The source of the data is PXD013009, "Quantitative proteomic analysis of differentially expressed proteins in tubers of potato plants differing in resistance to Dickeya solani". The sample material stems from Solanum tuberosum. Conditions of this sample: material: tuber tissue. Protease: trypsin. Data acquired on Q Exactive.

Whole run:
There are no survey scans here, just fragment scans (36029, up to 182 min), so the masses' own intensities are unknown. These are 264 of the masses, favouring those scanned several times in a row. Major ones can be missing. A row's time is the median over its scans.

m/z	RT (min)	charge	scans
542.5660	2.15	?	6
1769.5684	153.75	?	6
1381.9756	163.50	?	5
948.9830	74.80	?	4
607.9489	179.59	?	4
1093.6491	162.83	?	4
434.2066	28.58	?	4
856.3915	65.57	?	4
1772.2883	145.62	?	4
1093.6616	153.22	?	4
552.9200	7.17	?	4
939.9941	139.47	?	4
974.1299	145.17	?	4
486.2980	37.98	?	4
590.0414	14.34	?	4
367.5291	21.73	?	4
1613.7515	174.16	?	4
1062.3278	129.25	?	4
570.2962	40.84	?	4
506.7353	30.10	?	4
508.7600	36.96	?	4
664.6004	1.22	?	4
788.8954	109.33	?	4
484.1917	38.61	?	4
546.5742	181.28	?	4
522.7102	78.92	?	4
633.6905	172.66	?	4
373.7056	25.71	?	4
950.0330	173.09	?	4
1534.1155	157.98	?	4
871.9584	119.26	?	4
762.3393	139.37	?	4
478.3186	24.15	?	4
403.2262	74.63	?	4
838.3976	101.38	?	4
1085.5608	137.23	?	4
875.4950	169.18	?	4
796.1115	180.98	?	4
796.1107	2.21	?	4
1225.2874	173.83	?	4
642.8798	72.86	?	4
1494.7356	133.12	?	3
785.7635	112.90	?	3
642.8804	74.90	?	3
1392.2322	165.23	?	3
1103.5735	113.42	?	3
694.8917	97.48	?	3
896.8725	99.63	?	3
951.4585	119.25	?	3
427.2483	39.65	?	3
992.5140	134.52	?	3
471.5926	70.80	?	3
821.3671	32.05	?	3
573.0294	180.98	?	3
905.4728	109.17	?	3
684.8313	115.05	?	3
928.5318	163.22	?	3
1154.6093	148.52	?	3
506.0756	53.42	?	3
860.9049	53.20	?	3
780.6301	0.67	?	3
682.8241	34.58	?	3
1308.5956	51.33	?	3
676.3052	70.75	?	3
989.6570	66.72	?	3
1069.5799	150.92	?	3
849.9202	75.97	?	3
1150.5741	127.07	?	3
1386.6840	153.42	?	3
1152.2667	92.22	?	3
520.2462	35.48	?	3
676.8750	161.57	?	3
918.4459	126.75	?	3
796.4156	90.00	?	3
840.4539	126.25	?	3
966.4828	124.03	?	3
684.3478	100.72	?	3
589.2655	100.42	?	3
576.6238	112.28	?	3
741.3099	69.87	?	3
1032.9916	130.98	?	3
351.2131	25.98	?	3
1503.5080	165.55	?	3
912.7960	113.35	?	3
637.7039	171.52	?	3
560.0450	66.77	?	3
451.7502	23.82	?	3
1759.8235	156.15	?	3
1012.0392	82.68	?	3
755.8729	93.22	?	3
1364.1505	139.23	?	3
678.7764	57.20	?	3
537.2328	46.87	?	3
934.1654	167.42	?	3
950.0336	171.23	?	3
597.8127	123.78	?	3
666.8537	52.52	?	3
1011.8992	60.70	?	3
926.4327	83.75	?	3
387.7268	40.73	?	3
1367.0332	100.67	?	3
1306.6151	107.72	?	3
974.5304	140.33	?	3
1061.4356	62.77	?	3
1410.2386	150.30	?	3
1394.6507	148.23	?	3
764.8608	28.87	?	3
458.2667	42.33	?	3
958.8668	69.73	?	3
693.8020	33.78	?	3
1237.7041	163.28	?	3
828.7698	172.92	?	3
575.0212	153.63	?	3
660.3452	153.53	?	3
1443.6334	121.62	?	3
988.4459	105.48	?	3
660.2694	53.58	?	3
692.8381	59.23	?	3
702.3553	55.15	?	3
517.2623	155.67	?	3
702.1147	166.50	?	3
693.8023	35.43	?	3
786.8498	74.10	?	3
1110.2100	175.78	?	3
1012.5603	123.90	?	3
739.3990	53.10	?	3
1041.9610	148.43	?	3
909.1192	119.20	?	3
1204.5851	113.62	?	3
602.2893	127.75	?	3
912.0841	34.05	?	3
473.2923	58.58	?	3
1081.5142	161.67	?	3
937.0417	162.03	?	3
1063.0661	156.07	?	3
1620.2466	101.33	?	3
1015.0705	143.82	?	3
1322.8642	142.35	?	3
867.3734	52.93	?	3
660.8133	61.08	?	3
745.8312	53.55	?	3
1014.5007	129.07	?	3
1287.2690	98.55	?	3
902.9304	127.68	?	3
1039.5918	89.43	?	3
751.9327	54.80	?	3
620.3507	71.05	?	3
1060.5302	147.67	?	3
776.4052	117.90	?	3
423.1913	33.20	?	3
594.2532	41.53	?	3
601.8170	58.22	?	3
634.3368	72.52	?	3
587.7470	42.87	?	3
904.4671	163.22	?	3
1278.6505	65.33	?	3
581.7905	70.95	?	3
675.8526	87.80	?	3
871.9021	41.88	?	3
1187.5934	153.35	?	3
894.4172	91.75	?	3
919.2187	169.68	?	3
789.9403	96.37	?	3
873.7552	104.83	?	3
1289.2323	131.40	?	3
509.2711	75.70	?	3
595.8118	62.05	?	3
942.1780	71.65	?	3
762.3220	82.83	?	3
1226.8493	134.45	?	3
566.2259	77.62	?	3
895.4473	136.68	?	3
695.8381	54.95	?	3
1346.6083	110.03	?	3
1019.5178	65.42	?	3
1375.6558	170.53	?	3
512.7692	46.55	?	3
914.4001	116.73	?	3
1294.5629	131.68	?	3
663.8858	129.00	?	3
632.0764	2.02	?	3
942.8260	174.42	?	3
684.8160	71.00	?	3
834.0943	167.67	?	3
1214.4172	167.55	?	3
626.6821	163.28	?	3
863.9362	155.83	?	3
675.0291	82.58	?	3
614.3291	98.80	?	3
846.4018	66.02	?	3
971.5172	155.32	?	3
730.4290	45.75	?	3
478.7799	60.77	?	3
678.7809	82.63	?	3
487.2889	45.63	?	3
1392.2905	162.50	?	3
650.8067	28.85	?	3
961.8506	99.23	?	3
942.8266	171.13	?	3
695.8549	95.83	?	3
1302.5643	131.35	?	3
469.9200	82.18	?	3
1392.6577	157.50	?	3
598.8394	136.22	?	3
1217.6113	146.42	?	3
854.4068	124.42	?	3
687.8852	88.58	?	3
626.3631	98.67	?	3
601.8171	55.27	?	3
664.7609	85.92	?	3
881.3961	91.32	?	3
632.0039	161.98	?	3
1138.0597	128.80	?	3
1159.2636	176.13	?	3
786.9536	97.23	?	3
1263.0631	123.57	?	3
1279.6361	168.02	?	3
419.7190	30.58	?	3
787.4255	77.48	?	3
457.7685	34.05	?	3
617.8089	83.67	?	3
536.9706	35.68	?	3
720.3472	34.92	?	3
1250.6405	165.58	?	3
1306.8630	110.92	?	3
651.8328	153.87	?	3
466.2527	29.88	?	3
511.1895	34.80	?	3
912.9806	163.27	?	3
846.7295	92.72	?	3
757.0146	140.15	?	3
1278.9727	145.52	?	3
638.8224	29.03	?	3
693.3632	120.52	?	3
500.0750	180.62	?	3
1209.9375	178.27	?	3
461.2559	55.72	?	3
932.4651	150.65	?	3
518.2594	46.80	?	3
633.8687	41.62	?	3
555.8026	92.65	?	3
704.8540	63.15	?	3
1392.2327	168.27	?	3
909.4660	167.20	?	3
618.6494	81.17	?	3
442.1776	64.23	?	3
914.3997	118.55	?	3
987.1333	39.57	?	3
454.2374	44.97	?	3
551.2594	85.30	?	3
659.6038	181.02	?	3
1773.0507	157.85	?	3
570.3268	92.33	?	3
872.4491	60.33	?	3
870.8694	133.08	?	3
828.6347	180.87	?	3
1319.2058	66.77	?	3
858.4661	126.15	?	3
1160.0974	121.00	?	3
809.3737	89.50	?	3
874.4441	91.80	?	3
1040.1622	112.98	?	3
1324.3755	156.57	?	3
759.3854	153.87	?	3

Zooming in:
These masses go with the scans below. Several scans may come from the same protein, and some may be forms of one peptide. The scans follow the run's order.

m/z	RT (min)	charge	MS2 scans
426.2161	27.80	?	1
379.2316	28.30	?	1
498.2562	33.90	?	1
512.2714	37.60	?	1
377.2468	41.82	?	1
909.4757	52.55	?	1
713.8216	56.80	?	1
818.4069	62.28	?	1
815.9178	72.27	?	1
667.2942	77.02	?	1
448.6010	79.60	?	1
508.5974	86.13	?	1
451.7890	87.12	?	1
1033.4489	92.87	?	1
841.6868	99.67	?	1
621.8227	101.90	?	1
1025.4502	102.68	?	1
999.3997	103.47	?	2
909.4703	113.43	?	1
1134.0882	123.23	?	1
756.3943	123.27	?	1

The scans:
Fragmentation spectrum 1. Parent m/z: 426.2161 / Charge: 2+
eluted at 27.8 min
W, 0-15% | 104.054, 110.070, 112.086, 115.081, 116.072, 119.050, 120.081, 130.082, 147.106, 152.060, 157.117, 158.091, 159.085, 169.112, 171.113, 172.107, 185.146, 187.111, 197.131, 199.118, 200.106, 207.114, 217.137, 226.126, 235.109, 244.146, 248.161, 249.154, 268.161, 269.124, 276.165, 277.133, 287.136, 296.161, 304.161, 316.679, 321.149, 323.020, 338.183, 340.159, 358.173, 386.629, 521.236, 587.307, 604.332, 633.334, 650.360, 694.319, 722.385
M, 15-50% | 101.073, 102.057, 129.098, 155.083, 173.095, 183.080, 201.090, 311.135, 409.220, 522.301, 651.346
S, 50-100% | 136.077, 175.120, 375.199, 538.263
Ions assigned: 175.120: y_1 | 304.161: y_2 | 375.199: y_3 | 538.263: y_4 | 651.346: y_5 | 722.385: y_6 | 201.090: b_2 | 158.091: y_1-NH3 | 287.136: y_2-NH3 | 358.173: y_3-NH3 | 521.236: y_4-NH3 | 633.334: y_5-H2O | 183.080: b_2-H2O | 296.161: b_3-H2O | 207.114: internal YA-CO | 235.109: internal YA | 112.086: Imm-R-NH3 | 136.077: Imm-Y
Best candidate: EAIYAER - 0.98
Source protein: 26S proteasome non-ATPase regulatory subunit 1 homolog (LOC102585142, M1BAD2)

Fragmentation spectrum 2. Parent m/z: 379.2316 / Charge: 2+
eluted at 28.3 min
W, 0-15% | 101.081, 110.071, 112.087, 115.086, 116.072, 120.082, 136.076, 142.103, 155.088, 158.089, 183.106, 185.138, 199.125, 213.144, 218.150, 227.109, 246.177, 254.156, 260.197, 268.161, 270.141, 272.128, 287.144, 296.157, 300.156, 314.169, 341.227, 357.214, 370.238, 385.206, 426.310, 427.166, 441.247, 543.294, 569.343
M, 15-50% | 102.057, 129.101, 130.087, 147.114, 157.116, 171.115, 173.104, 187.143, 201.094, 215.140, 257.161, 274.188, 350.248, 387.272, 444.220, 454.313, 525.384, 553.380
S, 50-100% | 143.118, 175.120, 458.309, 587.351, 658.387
Ions assigned: 175.120: y_1 | 274.188: y_2 | 387.272: y_3 | 458.309: y_4 | 587.351: y_5 | 658.387: y_6 | 171.115: b_2 | 300.156: b_3 | 257.161: y_2-NH3 | 569.343: y_5-H2O | 143.118: a_2 | 314.169: internal EAI | 385.206: internal AEAI | 112.087: Imm-R-NH3
Best candidate: VAEAIVR - 0.99
Source protein: 26S proteasome non-ATPase regulatory subunit 1 homolog (LOC102585142, M1BAD2)

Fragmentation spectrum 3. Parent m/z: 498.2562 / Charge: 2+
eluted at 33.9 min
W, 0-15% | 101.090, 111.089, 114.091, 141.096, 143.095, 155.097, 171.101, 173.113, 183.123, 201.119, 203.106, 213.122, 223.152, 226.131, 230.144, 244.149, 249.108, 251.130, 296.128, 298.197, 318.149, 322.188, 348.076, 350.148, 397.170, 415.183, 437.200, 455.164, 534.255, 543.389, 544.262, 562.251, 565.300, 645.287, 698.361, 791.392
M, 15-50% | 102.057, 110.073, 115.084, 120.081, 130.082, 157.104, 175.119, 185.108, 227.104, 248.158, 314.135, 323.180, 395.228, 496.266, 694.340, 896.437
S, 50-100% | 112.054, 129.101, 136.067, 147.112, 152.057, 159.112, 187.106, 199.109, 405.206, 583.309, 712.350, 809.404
Ions assigned: 147.112: y_1 | 248.158: y_2 | 395.228: y_3 | 583.309: y_5 | 712.350: y_6 | 809.404: y_7 | 405.206: y_7^2 | 896.437: y_8 | 187.106: b_2 | 129.101: y_1-H2O | 565.300: y_5-H2O | 694.340: y_6-H2O | 791.392: y_7-H2O | 159.112: a_2 | 199.109: internal PE-CO | 227.104: internal PE | 314.135: internal SPE | 415.183: internal PEST | 437.200: internal STFT | 562.251: internal PESTF | 120.081: Imm-F
Best candidate: VSPESTFTK - 0.99
Source protein: Acyl carrier protein (KY290_019039, A0ABQ7VHQ3)

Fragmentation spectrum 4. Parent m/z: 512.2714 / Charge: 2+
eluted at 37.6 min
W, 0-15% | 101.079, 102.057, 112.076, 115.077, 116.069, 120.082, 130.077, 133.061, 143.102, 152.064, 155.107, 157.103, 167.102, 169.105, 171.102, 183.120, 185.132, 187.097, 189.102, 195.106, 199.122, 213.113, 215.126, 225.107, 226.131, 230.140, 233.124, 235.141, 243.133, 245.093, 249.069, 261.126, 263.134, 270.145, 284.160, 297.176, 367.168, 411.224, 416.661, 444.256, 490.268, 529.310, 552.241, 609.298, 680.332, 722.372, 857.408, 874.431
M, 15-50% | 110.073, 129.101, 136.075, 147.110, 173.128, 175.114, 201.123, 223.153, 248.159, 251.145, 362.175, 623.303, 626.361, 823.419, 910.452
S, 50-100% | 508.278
Ions assigned: 248.159: y_2 | 411.224: y_3 | 508.278: y_4 | 623.303: y_5 | 722.372: y_6 | 823.419: y_7 | 910.452: y_8 | 201.123: b_2 | 129.101: y_1-H2O | 490.268: y_4-H2O | 284.160: b_3-H2O | 173.128: a_2 | 136.075: Imm-Y
Best candidate: ISTVDPYTK - 0.99
Source protein: Xyloglucan-specific endoglucanase inhibitor 4 (XEGIP4, M1DT78)

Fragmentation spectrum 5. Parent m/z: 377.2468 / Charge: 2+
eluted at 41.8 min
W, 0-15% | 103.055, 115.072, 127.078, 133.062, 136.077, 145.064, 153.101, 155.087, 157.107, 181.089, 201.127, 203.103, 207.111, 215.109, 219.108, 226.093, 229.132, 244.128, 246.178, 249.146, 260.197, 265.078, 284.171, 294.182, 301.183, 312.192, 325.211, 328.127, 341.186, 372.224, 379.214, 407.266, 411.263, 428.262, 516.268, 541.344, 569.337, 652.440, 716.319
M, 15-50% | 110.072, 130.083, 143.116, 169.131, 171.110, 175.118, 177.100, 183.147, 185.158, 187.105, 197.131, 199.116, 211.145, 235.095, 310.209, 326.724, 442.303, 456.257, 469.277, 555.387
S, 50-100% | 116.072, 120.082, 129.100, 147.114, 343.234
Ions assigned: 147.114: y_1 | 246.178: y_2 | 343.234: y_3 | 442.303: y_4 | 555.387: y_5 | 652.440: y_6 | 326.724: y_6^2 | 312.192: b_3 | 411.263: b_4 | 294.182: b_3-H2O | 407.266: internal PLVP
Best candidate: TPLVPVK - 0.99
Source protein: Xyloglucan-specific endoglucanase inhibitor 4 (XEGIP4, M1DT78)

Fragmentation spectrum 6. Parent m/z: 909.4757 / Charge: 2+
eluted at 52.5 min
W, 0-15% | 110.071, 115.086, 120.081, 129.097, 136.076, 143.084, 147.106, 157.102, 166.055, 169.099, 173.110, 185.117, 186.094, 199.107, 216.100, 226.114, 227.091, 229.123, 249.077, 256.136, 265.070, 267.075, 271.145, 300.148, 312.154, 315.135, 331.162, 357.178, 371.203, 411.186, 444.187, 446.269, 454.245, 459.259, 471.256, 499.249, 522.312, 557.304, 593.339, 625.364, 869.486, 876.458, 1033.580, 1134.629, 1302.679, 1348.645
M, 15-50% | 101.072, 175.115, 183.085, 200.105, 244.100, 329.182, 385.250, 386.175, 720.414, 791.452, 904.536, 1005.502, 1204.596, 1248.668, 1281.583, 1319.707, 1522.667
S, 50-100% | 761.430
Ions assigned: 385.250: y_3 | 522.312: y_4 | 720.414: y_6 | 791.452: y_7 | 904.536: y_8 | 1033.580: y_9 | 1134.629: y_10 | 1248.668: y_11 | 1319.707: y_12 | 143.084: b_2 | 271.145: b_3 | 499.249: b_5 | 1302.679: y_12-NH3 | 115.086: a_2 | 471.256: a_5 | 357.178: internal QDI | 101.072: Imm-Q | 110.071: Imm-H
Best candidate: AAQDIANTELAPTHPIR - 0.99
Source protein: 14-3-3 domain-containing protein (KY290_010028, A0ABQ7VXV8)

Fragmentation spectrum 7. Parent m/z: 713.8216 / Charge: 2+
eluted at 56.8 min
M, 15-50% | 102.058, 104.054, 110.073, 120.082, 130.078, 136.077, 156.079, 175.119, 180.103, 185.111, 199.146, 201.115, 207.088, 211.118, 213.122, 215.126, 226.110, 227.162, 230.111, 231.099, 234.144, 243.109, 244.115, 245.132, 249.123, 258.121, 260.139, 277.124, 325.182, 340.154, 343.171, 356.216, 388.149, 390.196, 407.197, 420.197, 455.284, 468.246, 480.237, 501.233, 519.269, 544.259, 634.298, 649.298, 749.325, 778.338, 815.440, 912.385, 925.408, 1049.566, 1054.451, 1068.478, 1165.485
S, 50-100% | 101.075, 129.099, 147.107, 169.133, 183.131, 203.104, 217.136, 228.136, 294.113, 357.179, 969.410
Ions assigned: 390.196: y_3 | 925.408: y_7 | 1054.451: y_8 | 245.132: b_2 | 649.298: b_5 | 778.338: b_6 | 501.233: y_4-NH3 | 1165.485: y_9-NH3 | 217.136: a_2 | 104.054: Imm-M | 120.082: Imm-F
Best candidate: IMQEFEMQNEK - 0.99
Source protein: Charged multivesicular body protein 2a (KY290_011445, A0ABQ7W0N8)

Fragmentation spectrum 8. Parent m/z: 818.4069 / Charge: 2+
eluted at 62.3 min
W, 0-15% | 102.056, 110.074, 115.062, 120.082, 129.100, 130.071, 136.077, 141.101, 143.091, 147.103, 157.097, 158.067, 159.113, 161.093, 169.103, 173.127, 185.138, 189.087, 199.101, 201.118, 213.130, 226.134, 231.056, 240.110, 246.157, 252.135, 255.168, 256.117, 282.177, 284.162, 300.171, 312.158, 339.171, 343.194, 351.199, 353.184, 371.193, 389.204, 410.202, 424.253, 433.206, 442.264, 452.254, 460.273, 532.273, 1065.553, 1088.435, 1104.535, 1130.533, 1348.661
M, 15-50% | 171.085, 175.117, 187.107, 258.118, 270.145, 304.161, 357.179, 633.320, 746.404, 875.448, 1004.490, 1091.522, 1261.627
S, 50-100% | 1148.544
Ions assigned: 175.117: y_1 | 304.161: y_2 | 433.206: y_3 | 532.273: y_4 | 633.320: y_5 | 746.404: y_6 | 875.448: y_7 | 1004.490: y_8 | 1091.522: y_9 | 1148.544: y_10 | 1261.627: y_11 | 1348.661: y_12 | 187.107: b_2 | 1104.535: b_11 | 1130.533: y_10-H2O | 270.145: b_3-H2O | 357.179: b_4-H2O | 159.113: a_2 | 161.093: internal ST-CO | 189.087: internal ST | 389.204: internal STSL | 102.056: Imm-E
Best candidate: VSTSLGSEELTVEER - 0.99
Source protein: 14-3-3 domain-containing protein (KY290_010028, A0ABQ7VXV8)

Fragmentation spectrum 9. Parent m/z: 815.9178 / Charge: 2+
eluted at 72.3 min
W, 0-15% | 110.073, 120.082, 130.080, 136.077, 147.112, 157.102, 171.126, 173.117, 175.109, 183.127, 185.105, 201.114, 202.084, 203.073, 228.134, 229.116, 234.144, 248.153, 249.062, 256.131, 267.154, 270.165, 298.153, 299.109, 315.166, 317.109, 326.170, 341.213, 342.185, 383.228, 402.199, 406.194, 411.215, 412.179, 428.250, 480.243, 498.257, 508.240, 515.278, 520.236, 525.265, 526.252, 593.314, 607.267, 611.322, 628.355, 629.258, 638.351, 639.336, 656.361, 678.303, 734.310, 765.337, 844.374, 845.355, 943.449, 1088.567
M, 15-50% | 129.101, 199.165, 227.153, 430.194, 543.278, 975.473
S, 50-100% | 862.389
Ions assigned: 147.112: y_1 | 234.144: y_2 | 406.194: y_4 | 520.236: y_5 | 607.267: y_6 | 678.303: y_7 | 765.337: y_8 | 862.389: y_9 | 975.473: y_10 | 543.278: b_5 | 656.361: b_6 | 129.101: y_1-H2O | 844.374: y_9-H2O | 845.355: y_9-NH3 | 525.265: b_5-H2O | 526.252: b_5-NH3 | 638.351: b_6-H2O | 639.336: b_6-NH3 | 515.278: a_5 | 202.084: internal SN | 228.134: internal NL | 229.116: internal LD | 256.131: internal PSA | 315.166: internal SNL | 317.109: internal DSN | 428.250: internal SNLI | 430.194: internal LDSN
Best candidate: LLDSNLIPSASNGDSK - 0.99
Source protein: 14-3-3 domain-containing protein (KY290_010028, A0ABQ7VXV8)

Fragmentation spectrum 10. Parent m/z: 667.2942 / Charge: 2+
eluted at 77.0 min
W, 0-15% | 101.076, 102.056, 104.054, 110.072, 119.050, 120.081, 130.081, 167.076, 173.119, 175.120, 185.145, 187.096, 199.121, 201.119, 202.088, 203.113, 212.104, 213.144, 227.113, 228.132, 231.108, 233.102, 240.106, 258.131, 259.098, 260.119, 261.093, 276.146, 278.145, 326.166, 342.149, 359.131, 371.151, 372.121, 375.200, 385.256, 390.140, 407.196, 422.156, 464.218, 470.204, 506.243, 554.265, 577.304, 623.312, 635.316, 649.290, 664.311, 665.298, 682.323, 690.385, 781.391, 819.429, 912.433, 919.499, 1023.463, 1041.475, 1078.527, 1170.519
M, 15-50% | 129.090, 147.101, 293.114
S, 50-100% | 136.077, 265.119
Ions assigned: 407.196: y_3 | 554.265: y_4 | 682.323: y_5 | 781.391: y_6 | 912.433: y_7 | 1041.475: y_8 | 1170.519: y_9 | 293.114: b_2 | 422.156: b_3 | 664.311: y_5-H2O | 665.298: y_5-NH3 | 1023.463: y_8-H2O | 265.119: a_2 | 375.200: internal VQF | 506.243: internal MVQF | 102.056: Imm-E | 104.054: Imm-M | 120.081: Imm-F | 136.077: Imm-Y
Best candidate: YEEMVQFMEK - 0.99
Source protein: 14-3-3 domain-containing protein (KY290_010028, A0ABQ7VXV8)

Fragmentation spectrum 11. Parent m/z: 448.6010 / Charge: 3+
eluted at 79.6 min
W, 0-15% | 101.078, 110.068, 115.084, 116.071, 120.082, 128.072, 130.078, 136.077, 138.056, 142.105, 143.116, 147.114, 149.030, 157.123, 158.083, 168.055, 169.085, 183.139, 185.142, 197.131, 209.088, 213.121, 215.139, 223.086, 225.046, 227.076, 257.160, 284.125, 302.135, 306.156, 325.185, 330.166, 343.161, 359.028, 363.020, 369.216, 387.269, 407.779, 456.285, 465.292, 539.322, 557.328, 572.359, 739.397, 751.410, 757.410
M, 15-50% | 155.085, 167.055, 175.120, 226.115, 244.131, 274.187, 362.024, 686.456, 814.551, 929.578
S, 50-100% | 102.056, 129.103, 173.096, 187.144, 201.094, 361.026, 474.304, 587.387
Ions assigned: 175.120: y_1 | 274.187: y_2 | 387.269: y_3 | 474.304: y_4 | 587.387: y_5 | 686.456: y_6 | 814.551: y_7 | 407.779: y_7^2 | 929.578: y_8 | 465.292: y_8^2 | 572.359: y_10^2 | 302.135: b_3 | 757.410: b_7 | 257.160: y_2-NH3 | 284.125: b_3-H2O | 739.397: b_7-H2O | 330.166: internal TID | 456.285: internal IDKV | 102.056: Imm-E
Best candidate: AETIDKVISIVR - 0.99
Source protein: Acyl carrier protein (KY290_019039, A0ABQ7VHQ3)

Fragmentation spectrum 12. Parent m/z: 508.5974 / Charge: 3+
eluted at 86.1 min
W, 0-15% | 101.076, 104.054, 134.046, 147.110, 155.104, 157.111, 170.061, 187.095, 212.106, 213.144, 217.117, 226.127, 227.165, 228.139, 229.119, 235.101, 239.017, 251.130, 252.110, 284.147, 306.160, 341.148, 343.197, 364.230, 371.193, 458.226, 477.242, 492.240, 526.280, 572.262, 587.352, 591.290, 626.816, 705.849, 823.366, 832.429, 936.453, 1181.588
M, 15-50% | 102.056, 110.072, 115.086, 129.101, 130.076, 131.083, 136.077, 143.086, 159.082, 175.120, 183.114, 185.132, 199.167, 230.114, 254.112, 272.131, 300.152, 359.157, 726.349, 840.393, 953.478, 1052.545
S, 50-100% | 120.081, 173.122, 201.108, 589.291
Ions assigned: 175.120: y_1 | 306.160: y_2 | 492.240: y_3 | 589.291: y_4 | 726.349: y_5 | 840.393: y_6 | 953.478: y_7 | 477.242: y_7^2 | 1052.545: y_8 | 1181.588: y_9 | 626.816: y_10^2 | 705.849: y_12^2 | 343.197: b_4 | 572.262: y_4-NH3 | 823.366: y_6-NH3 | 936.453: y_7-NH3 | 183.114: b_2-H2O | 230.114: internal SAA | 359.157: internal SAAE | 371.193: internal AAEV | 102.056: Imm-E | 104.054: Imm-M | 110.072: Imm-H
Best candidate: ISAAEVLNHPWMR - 0.99
Source protein: non-specific serine/threonine protein kinase (LOC102590009, M1A551)

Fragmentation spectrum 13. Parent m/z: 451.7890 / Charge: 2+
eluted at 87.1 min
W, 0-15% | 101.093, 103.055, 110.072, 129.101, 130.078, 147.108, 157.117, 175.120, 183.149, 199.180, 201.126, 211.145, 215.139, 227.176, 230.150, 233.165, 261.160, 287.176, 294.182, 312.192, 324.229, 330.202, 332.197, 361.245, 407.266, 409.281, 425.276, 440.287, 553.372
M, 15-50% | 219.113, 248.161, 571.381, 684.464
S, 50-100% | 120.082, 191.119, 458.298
Ions assigned: 248.161: y_2 | 361.245: y_3 | 458.298: y_4 | 571.381: y_5 | 684.464: y_6 | 219.113: b_2 | 332.197: b_3 | 129.101: y_1-H2O | 230.150: y_2-H2O | 440.287: y_4-H2O | 553.372: y_5-H2O | 407.266: y_7-H2O^2 | 191.119: a_2 | 183.149: internal LP-CO | 199.180: internal LL-CO | 211.145: internal LP | 215.139: internal IT | 227.176: internal LL | 233.165: internal FL-CO | 261.160: internal FL | 294.182: internal PIT-H2O | 312.192: internal PIT | 324.229: internal LLP | 425.276: internal LPIT | 120.082: Imm-F
Best candidate: AFLLPITK - 0.99
Source protein: a variant or close relative of Xyloglucan-specific endoglucanase inhibitor 4 (XEGIP4, M1DT78)

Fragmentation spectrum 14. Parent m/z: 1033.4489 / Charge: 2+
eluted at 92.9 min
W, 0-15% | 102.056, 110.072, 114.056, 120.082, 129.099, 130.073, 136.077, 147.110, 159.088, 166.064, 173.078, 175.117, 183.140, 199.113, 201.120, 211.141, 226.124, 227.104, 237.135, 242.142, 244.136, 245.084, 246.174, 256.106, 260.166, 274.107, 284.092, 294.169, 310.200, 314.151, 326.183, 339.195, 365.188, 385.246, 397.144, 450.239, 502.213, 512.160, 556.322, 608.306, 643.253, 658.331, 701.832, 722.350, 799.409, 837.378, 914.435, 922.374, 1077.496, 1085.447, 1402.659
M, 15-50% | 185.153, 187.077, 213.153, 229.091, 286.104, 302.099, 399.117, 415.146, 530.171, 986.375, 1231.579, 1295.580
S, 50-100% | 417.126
Ions assigned: 450.239: y_4 | 608.306: y_6 | 722.350: y_7 | 837.378: y_8 | 986.375: y_9 | 1085.447: y_10 | 1295.580: y_12 | 114.056: b_1 | 286.104: b_3 | 415.146: b_4 | 530.171: b_5 | 643.253: b_6 | 922.374: y_9-CH4SO | 1231.579: y_12-CH4SO | 512.160: b_5-H2O | 302.099: internal DGE | 417.126: internal DGED | 102.056: Imm-E
Best candidate: [Acetyl]-ADGEDIQPLVC[Methylthio]DNGTGM[Oxidation]VK - 0.99
Source protein: Actin (KY290_017462, A0ABQ7VBD4)

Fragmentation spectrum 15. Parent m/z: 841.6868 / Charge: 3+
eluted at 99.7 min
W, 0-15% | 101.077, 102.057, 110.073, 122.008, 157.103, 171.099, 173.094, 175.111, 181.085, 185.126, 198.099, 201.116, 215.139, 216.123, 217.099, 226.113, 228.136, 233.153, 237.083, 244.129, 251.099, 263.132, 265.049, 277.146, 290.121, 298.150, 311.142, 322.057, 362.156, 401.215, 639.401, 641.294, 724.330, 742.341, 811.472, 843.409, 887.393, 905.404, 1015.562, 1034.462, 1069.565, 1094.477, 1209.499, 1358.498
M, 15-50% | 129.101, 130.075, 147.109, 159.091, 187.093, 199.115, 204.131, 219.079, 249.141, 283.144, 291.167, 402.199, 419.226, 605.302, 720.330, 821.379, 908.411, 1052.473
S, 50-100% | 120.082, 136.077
Ions assigned: 291.167: y_3 | 419.226: y_4 | 605.302: y_5 | 720.330: y_6 | 821.379: y_7 | 908.411: y_8 | 1094.477: y_10 | 1209.499: y_11 | 1358.498: y_12 | 311.142: b_2 | 641.294: b_5 | 905.404: b_7 | 1052.473: b_8 | 129.101: y_1-H2O | 401.215: y_4-H2O | 402.199: y_4-NH3 | 887.393: b_7-H2O | 1034.462: b_8-H2O | 283.144: a_2 | 244.129: internal KD | 120.082: Imm-F | 136.077: Imm-Y | 159.091: Imm-W
Best candidate: YFSKDYTFIC[Methylthio]DGESTDWQSGK - 0.98
Source protein: Uncharacterized protein (K7W5K0)

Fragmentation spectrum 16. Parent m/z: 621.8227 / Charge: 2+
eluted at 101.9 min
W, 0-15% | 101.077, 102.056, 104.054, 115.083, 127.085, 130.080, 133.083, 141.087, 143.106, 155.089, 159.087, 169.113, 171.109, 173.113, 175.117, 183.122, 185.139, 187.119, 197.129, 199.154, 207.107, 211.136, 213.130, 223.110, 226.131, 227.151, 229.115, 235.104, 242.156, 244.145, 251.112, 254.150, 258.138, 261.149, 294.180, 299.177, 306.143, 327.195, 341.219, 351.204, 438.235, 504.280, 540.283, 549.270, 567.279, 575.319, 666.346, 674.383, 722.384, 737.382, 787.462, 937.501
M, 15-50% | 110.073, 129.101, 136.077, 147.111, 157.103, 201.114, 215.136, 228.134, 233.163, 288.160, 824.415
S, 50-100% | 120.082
Ions assigned: 147.111: y_1 | 294.180: y_2 | 351.204: y_3 | 438.235: y_4 | 567.279: y_5 | 666.346: y_6 | 737.382: y_7 | 824.415: y_8 | 937.501: y_9 | 306.143: b_3 | 129.101: y_1-H2O | 549.270: y_5-H2O | 102.056: Imm-E | 120.082: Imm-F
Best candidate: ASFISAVESGFK - 0.99
Source protein: Oxidoreductase (KY290_010078, A0ABQ7VWR8)

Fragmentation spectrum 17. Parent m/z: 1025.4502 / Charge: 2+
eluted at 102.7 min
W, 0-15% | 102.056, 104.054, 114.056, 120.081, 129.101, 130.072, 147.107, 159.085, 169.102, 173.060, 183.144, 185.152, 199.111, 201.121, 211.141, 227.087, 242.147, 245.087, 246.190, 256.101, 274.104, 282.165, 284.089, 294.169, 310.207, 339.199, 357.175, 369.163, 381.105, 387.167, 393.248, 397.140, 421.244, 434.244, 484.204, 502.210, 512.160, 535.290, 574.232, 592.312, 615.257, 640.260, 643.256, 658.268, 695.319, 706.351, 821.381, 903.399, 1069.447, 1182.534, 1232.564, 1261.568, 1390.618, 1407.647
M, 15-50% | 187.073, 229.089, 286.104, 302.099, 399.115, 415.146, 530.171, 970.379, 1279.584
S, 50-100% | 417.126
Relative to scan 14, this peptide measures about 16.00 Da lighter. Shared peaks include that scan's b_1, b_3, b_4, b_5 and b_6. Moved by the same mass: scan 14's y_4 to 434.244, y_6 to 592.312, y_7 to 706.351, y_8 to 821.381, y_9 to 970.379.
Ions assigned: 434.244: y_4 | 535.290: y_5 | 592.312: y_6 | 706.351: y_7 | 821.381: y_8 | 970.379: y_9 | 1069.447: y_10 | 1182.534: y_11 | 1279.584: y_12 | 1407.647: y_13 | 114.056: b_1 | 286.104: b_3 | 415.146: b_4 | 530.171: b_5 | 643.256: b_6 | 129.101: y_1-H2O | 1261.568: y_12-H2O | 1390.618: y_13-NH3 | 695.319: y_13-H2O^2 | 397.140: b_4-H2O | 512.160: b_5-H2O | 615.257: a_6 | 187.073: internal GE | 284.089: internal DGE-H2O | 302.099: internal DGE | 357.175: internal DIQ | 417.126: internal DGED | 574.232: internal PLVC[Methylthio]D | 102.056: Imm-E | 104.054: Imm-M
Best candidate: [Acetyl]-ADGEDIQPLVC[Methylthio]DNGTGMVK - 0.99
Source protein: Actin (KY290_017462, A0ABQ7VBD4)

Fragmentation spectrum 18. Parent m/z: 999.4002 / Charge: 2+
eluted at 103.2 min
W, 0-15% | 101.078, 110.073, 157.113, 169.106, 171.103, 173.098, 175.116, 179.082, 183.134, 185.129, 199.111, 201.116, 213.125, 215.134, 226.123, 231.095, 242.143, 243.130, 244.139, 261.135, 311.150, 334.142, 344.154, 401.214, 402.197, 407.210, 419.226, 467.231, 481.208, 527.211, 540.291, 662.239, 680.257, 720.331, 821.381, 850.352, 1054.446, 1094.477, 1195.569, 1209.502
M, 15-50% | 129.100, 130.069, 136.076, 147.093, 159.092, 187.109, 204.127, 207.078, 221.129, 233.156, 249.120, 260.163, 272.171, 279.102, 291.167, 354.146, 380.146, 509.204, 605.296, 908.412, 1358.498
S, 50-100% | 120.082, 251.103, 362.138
Against scan 15, the neutral mass is about 525.25 Da lighter. Recurring here: that scan's y_3, y_4, y_6, y_7, y_8, y_10, y_11 and y_12. Moved by the same mass: scan 15's b_7 to 380.146 (b_3 here), b_8 to 527.211 (b_4 here).
Ions assigned: 291.167: y_3 | 419.226: y_4 | 720.331: y_6 | 821.381: y_7 | 908.412: y_8 | 1094.477: y_10 | 1209.502: y_11 | 1358.498: y_12 | 279.102: b_2 | 380.146: b_3 | 527.211: b_4 | 187.109: y_2-NH3 | 401.214: y_4-H2O | 402.197: y_4-NH3 | 362.138: b_3-H2O | 509.204: b_4-H2O | 251.103: a_2 | 120.082: Imm-F | 136.076: Imm-Y | 159.092: Imm-W
Best candidate: DYTFIC[Methylthio]DGESTDWQSGK - 0.99
Source protein: Uncharacterized protein (K7W5K0)

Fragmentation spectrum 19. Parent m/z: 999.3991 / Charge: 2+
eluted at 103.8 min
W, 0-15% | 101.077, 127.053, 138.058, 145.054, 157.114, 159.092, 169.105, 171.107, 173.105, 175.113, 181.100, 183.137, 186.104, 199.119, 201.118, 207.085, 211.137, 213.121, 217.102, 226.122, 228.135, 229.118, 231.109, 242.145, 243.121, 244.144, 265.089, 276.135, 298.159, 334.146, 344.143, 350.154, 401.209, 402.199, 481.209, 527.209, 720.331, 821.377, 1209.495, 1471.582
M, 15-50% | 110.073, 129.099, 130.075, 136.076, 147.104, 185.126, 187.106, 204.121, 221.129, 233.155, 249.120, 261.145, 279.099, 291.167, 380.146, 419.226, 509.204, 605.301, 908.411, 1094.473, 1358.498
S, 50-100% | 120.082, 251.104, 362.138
The same precursor as scan 18. Shared peaks include scan 18's y_3, y_4, y_6, y_7, y_8, y_10, y_11 and y_12.
Ions assigned: 291.167: y_3 | 419.226: y_4 | 605.301: y_5 | 720.331: y_6 | 821.377: y_7 | 908.411: y_8 | 1094.473: y_10 | 1209.495: y_11 | 1358.498: y_12 | 1471.582: y_13 | 279.099: b_2 | 380.146: b_3 | 527.209: b_4 | 187.106: y_2-NH3 | 401.209: y_4-H2O | 402.199: y_4-NH3 | 362.138: b_3-H2O | 509.204: b_4-H2O | 251.104: a_2 | 120.082: Imm-F | 136.076: Imm-Y | 159.092: Imm-W
Best candidate: DYTFIC[Methylthio]DGESTDWQSGK - 0.99
Source protein: Uncharacterized protein (K7W5K0)

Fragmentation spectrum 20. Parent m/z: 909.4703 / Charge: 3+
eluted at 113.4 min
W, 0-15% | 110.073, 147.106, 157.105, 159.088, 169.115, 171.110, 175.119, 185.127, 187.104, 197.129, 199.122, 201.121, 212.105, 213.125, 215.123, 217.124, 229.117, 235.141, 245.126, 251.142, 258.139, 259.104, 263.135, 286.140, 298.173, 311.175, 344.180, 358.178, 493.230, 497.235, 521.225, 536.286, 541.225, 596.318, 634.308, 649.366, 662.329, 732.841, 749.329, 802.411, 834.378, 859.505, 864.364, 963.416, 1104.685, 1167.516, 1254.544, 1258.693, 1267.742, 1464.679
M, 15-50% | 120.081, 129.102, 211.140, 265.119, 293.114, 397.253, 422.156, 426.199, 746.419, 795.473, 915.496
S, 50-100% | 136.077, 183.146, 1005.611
Ions assigned: 397.253: y_3 | 795.473: y_7 | 1005.611: y_9 | 1104.685: y_10 | 1267.742: y_11 | 293.114: b_2 | 422.156: b_3 | 521.225: b_4 | 634.308: b_5 | 749.329: b_6 | 864.364: b_7 | 129.102: y_1-H2O | 265.119: a_2 | 493.230: a_4 | 197.129: internal VP | 212.105: internal PN | 229.117: internal EV | 286.140: internal VDA | 426.199: internal DPNV | 497.235: internal PNVDA | 536.286: internal PTSLH | 649.366: internal PTSLHI | 110.073: Imm-H | 136.077: Imm-Y
Best candidate: YEEVLDDPNVDAVYVPLPTSLHIK - 0.90
Source protein: Oxidoreductase (KY290_010078, A0ABQ7VWR8)

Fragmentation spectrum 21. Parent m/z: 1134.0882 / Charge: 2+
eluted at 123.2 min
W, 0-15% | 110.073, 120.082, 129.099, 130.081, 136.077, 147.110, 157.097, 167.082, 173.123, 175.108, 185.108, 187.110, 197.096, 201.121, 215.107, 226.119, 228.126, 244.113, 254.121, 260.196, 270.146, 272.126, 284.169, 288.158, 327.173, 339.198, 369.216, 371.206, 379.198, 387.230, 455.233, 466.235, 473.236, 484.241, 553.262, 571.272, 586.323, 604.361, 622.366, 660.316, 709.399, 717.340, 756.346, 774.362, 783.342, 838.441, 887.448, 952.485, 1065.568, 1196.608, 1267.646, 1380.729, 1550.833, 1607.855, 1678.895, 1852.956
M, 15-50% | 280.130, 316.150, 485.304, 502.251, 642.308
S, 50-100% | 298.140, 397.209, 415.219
Ions assigned: 147.110: y_1 | 260.196: y_2 | 485.304: y_4 | 622.366: y_5 | 709.399: y_6 | 838.441: y_7 | 952.485: y_8 | 1065.568: y_9 | 1196.608: y_10 | 1267.646: y_11 | 1380.729: y_12 | 1550.833: y_14 | 1607.855: y_15 | 1678.895: y_16 | 1852.956: y_18 | 316.150: b_3 | 415.219: b_4 | 502.251: b_5 | 660.316: b_7 | 717.340: b_8 | 774.362: b_9 | 887.448: b_10 | 298.140: b_3-H2O | 397.209: b_4-H2O | 484.241: b_5-H2O | 571.272: b_6-H2O | 642.308: b_7-H2O | 756.346: b_9-H2O | 187.110: a_2 | 288.158: a_3 | 201.121: internal TV | 226.119: internal PQ | 110.073: Imm-H
Best candidate: [Acetyl]-ATTVSSAGGLLAMLNESHPQLK - 0.99
Source protein: 26S proteasome non-ATPase regulatory subunit 1 homolog (LOC102585142, M1BAD2)

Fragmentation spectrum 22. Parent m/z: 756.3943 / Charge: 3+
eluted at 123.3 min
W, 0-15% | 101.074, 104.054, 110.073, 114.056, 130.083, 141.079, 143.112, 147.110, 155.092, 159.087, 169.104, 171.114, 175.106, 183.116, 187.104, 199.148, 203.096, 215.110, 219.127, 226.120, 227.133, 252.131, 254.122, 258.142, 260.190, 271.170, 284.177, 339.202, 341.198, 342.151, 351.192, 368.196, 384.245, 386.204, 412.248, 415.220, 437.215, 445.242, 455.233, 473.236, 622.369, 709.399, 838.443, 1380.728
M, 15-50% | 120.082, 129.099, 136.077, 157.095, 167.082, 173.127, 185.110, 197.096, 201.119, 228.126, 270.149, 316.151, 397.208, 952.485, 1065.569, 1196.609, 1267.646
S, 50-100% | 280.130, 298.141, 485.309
The same neutral mass as scan 21, in a different charge state and at about the same time. Shared peaks include scan 21's y_5, y_6, y_7, y_8, y_9, y_10, y_11 and y_12.
Ions assigned: 485.309: y_4 | 622.369: y_5 | 709.399: y_6 | 838.443: y_7 | 952.485: y_8 | 1065.569: y_9 | 1196.609: y_10 | 1267.646: y_11 | 1380.728: y_12 | 114.056: b_1 | 316.151: b_3 | 415.220: b_4 | 298.141: b_3-H2O | 397.208: b_4-H2O | 339.202: internal PQL | 104.054: Imm-M | 110.073: Imm-H
Best candidate: [Acetyl]-ATTVSSAGGLLAMLNESHPQLK - 0.99
Source protein: 26S proteasome non-ATPase regulatory subunit 1 homolog (LOC102585142, M1BAD2)

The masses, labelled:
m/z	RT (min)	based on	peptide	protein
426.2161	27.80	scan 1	EAIYAER	26S proteasome non-ATPase regulatory subunit 1 homolog (M1BAD2)
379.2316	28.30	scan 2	VAEAIVR	26S proteasome non-ATPase regulatory subunit 1 homolog (M1BAD2)
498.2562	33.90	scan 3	VSPESTFTK	Acyl carrier protein (A0ABQ7VHQ3)
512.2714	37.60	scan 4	ISTVDPYTK	XEGIP4
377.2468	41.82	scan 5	TPLVPVK	XEGIP4
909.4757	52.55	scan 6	AAQDIANTELAPTHPIR	14-3-3 domain-containing protein (A0ABQ7VXV8)
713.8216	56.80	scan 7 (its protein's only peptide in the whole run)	IMQEFEMQNEK	Charged multivesicular body protein 2a (A0ABQ7W0N8) (rests on one peptide)
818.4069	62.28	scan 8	VSTSLGSEELTVEER	14-3-3 domain-containing protein (A0ABQ7VXV8)
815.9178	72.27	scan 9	LLDSNLIPSASNGDSK	14-3-3 domain-containing protein (A0ABQ7VXV8)
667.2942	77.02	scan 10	YEEMVQFMEK	14-3-3 domain-containing protein (A0ABQ7VXV8)
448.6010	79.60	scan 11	AETIDKVISIVR	Acyl carrier protein (A0ABQ7VHQ3)
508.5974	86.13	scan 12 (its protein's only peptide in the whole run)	ISAAEVLNHPWMR	non-specific serine/threonine protein kinase (M1A551) (rests on one peptide)
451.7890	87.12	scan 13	AFLLPITK	a variant or close relative of XEGIP4
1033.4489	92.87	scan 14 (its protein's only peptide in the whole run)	[Acetyl]-ADGEDIQPLVC[Methylthio]DNGTGM[Oxidation]VK	Actin (A0ABQ7VBD4) (rests on one peptide)
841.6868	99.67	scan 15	YFSKDYTFIC[Methylthio]DGESTDWQSGK	Uncharacterized protein (K7W5K0)
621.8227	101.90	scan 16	ASFISAVESGFK	Oxidoreductase (A0ABQ7VWR8)
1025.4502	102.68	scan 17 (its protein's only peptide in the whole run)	[Acetyl]-ADGEDIQPLVC[Methylthio]DNGTGMVK	Actin (A0ABQ7VBD4) (rests on one peptide)
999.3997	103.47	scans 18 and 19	DYTFIC[Methylthio]DGESTDWQSGK	Uncharacterized protein (K7W5K0)
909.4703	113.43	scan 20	YEEVLDDPNVDAVYVPLPTSLHIK	Oxidoreductase (A0ABQ7VWR8)
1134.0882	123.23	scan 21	[Acetyl]-ATTVSSAGGLLAMLNESHPQLK	26S proteasome non-ATPase regulatory subunit 1 homolog (M1BAD2)
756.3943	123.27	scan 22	[Acetyl]-ATTVSSAGGLLAMLNESHPQLK	26S proteasome non-ATPase regulatory subunit 1 homolog (M1BAD2)

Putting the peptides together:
- Scans 1, 2, 21 and 22: 3 peptides of 26S proteasome non-ATPase regulatory subunit 1 homolog (LOC102585142, M1BAD2). These scans cover residues 2-23, 165-171 and 318-324 of its 993 residues.
- Scans 3 and 11: 2 peptides of Acyl carrier protein (KY290_019039, A0ABQ7VHQ3). These scans cover residues 59-70 and 81-89 of its 138 residues.
- Scans 4, 5 and 13: 3 peptides of Xyloglucan-specific endoglucanase inhibitor 4 (XEGIP4, M1DT78) or of its close relatives.
- Scans 6, 8, 9 and 10: 4 peptides of 14-3-3 domain-containing protein (KY290_010028, A0ABQ7VXV8). These scans cover residues 19-43, 104-119 and 155-171 of its 254 residues.
- Scans 15, 18 and 19: 2 peptides of Uncharacterized protein (K7W5K0). These scans cover residues 62-82 of its 152 residues.
- Scans 16 and 20: 2 peptides of Oxidoreductase (KY290_010078, A0ABQ7VWR8). These scans cover residues 62-85 and 273-284 of its 360 residues.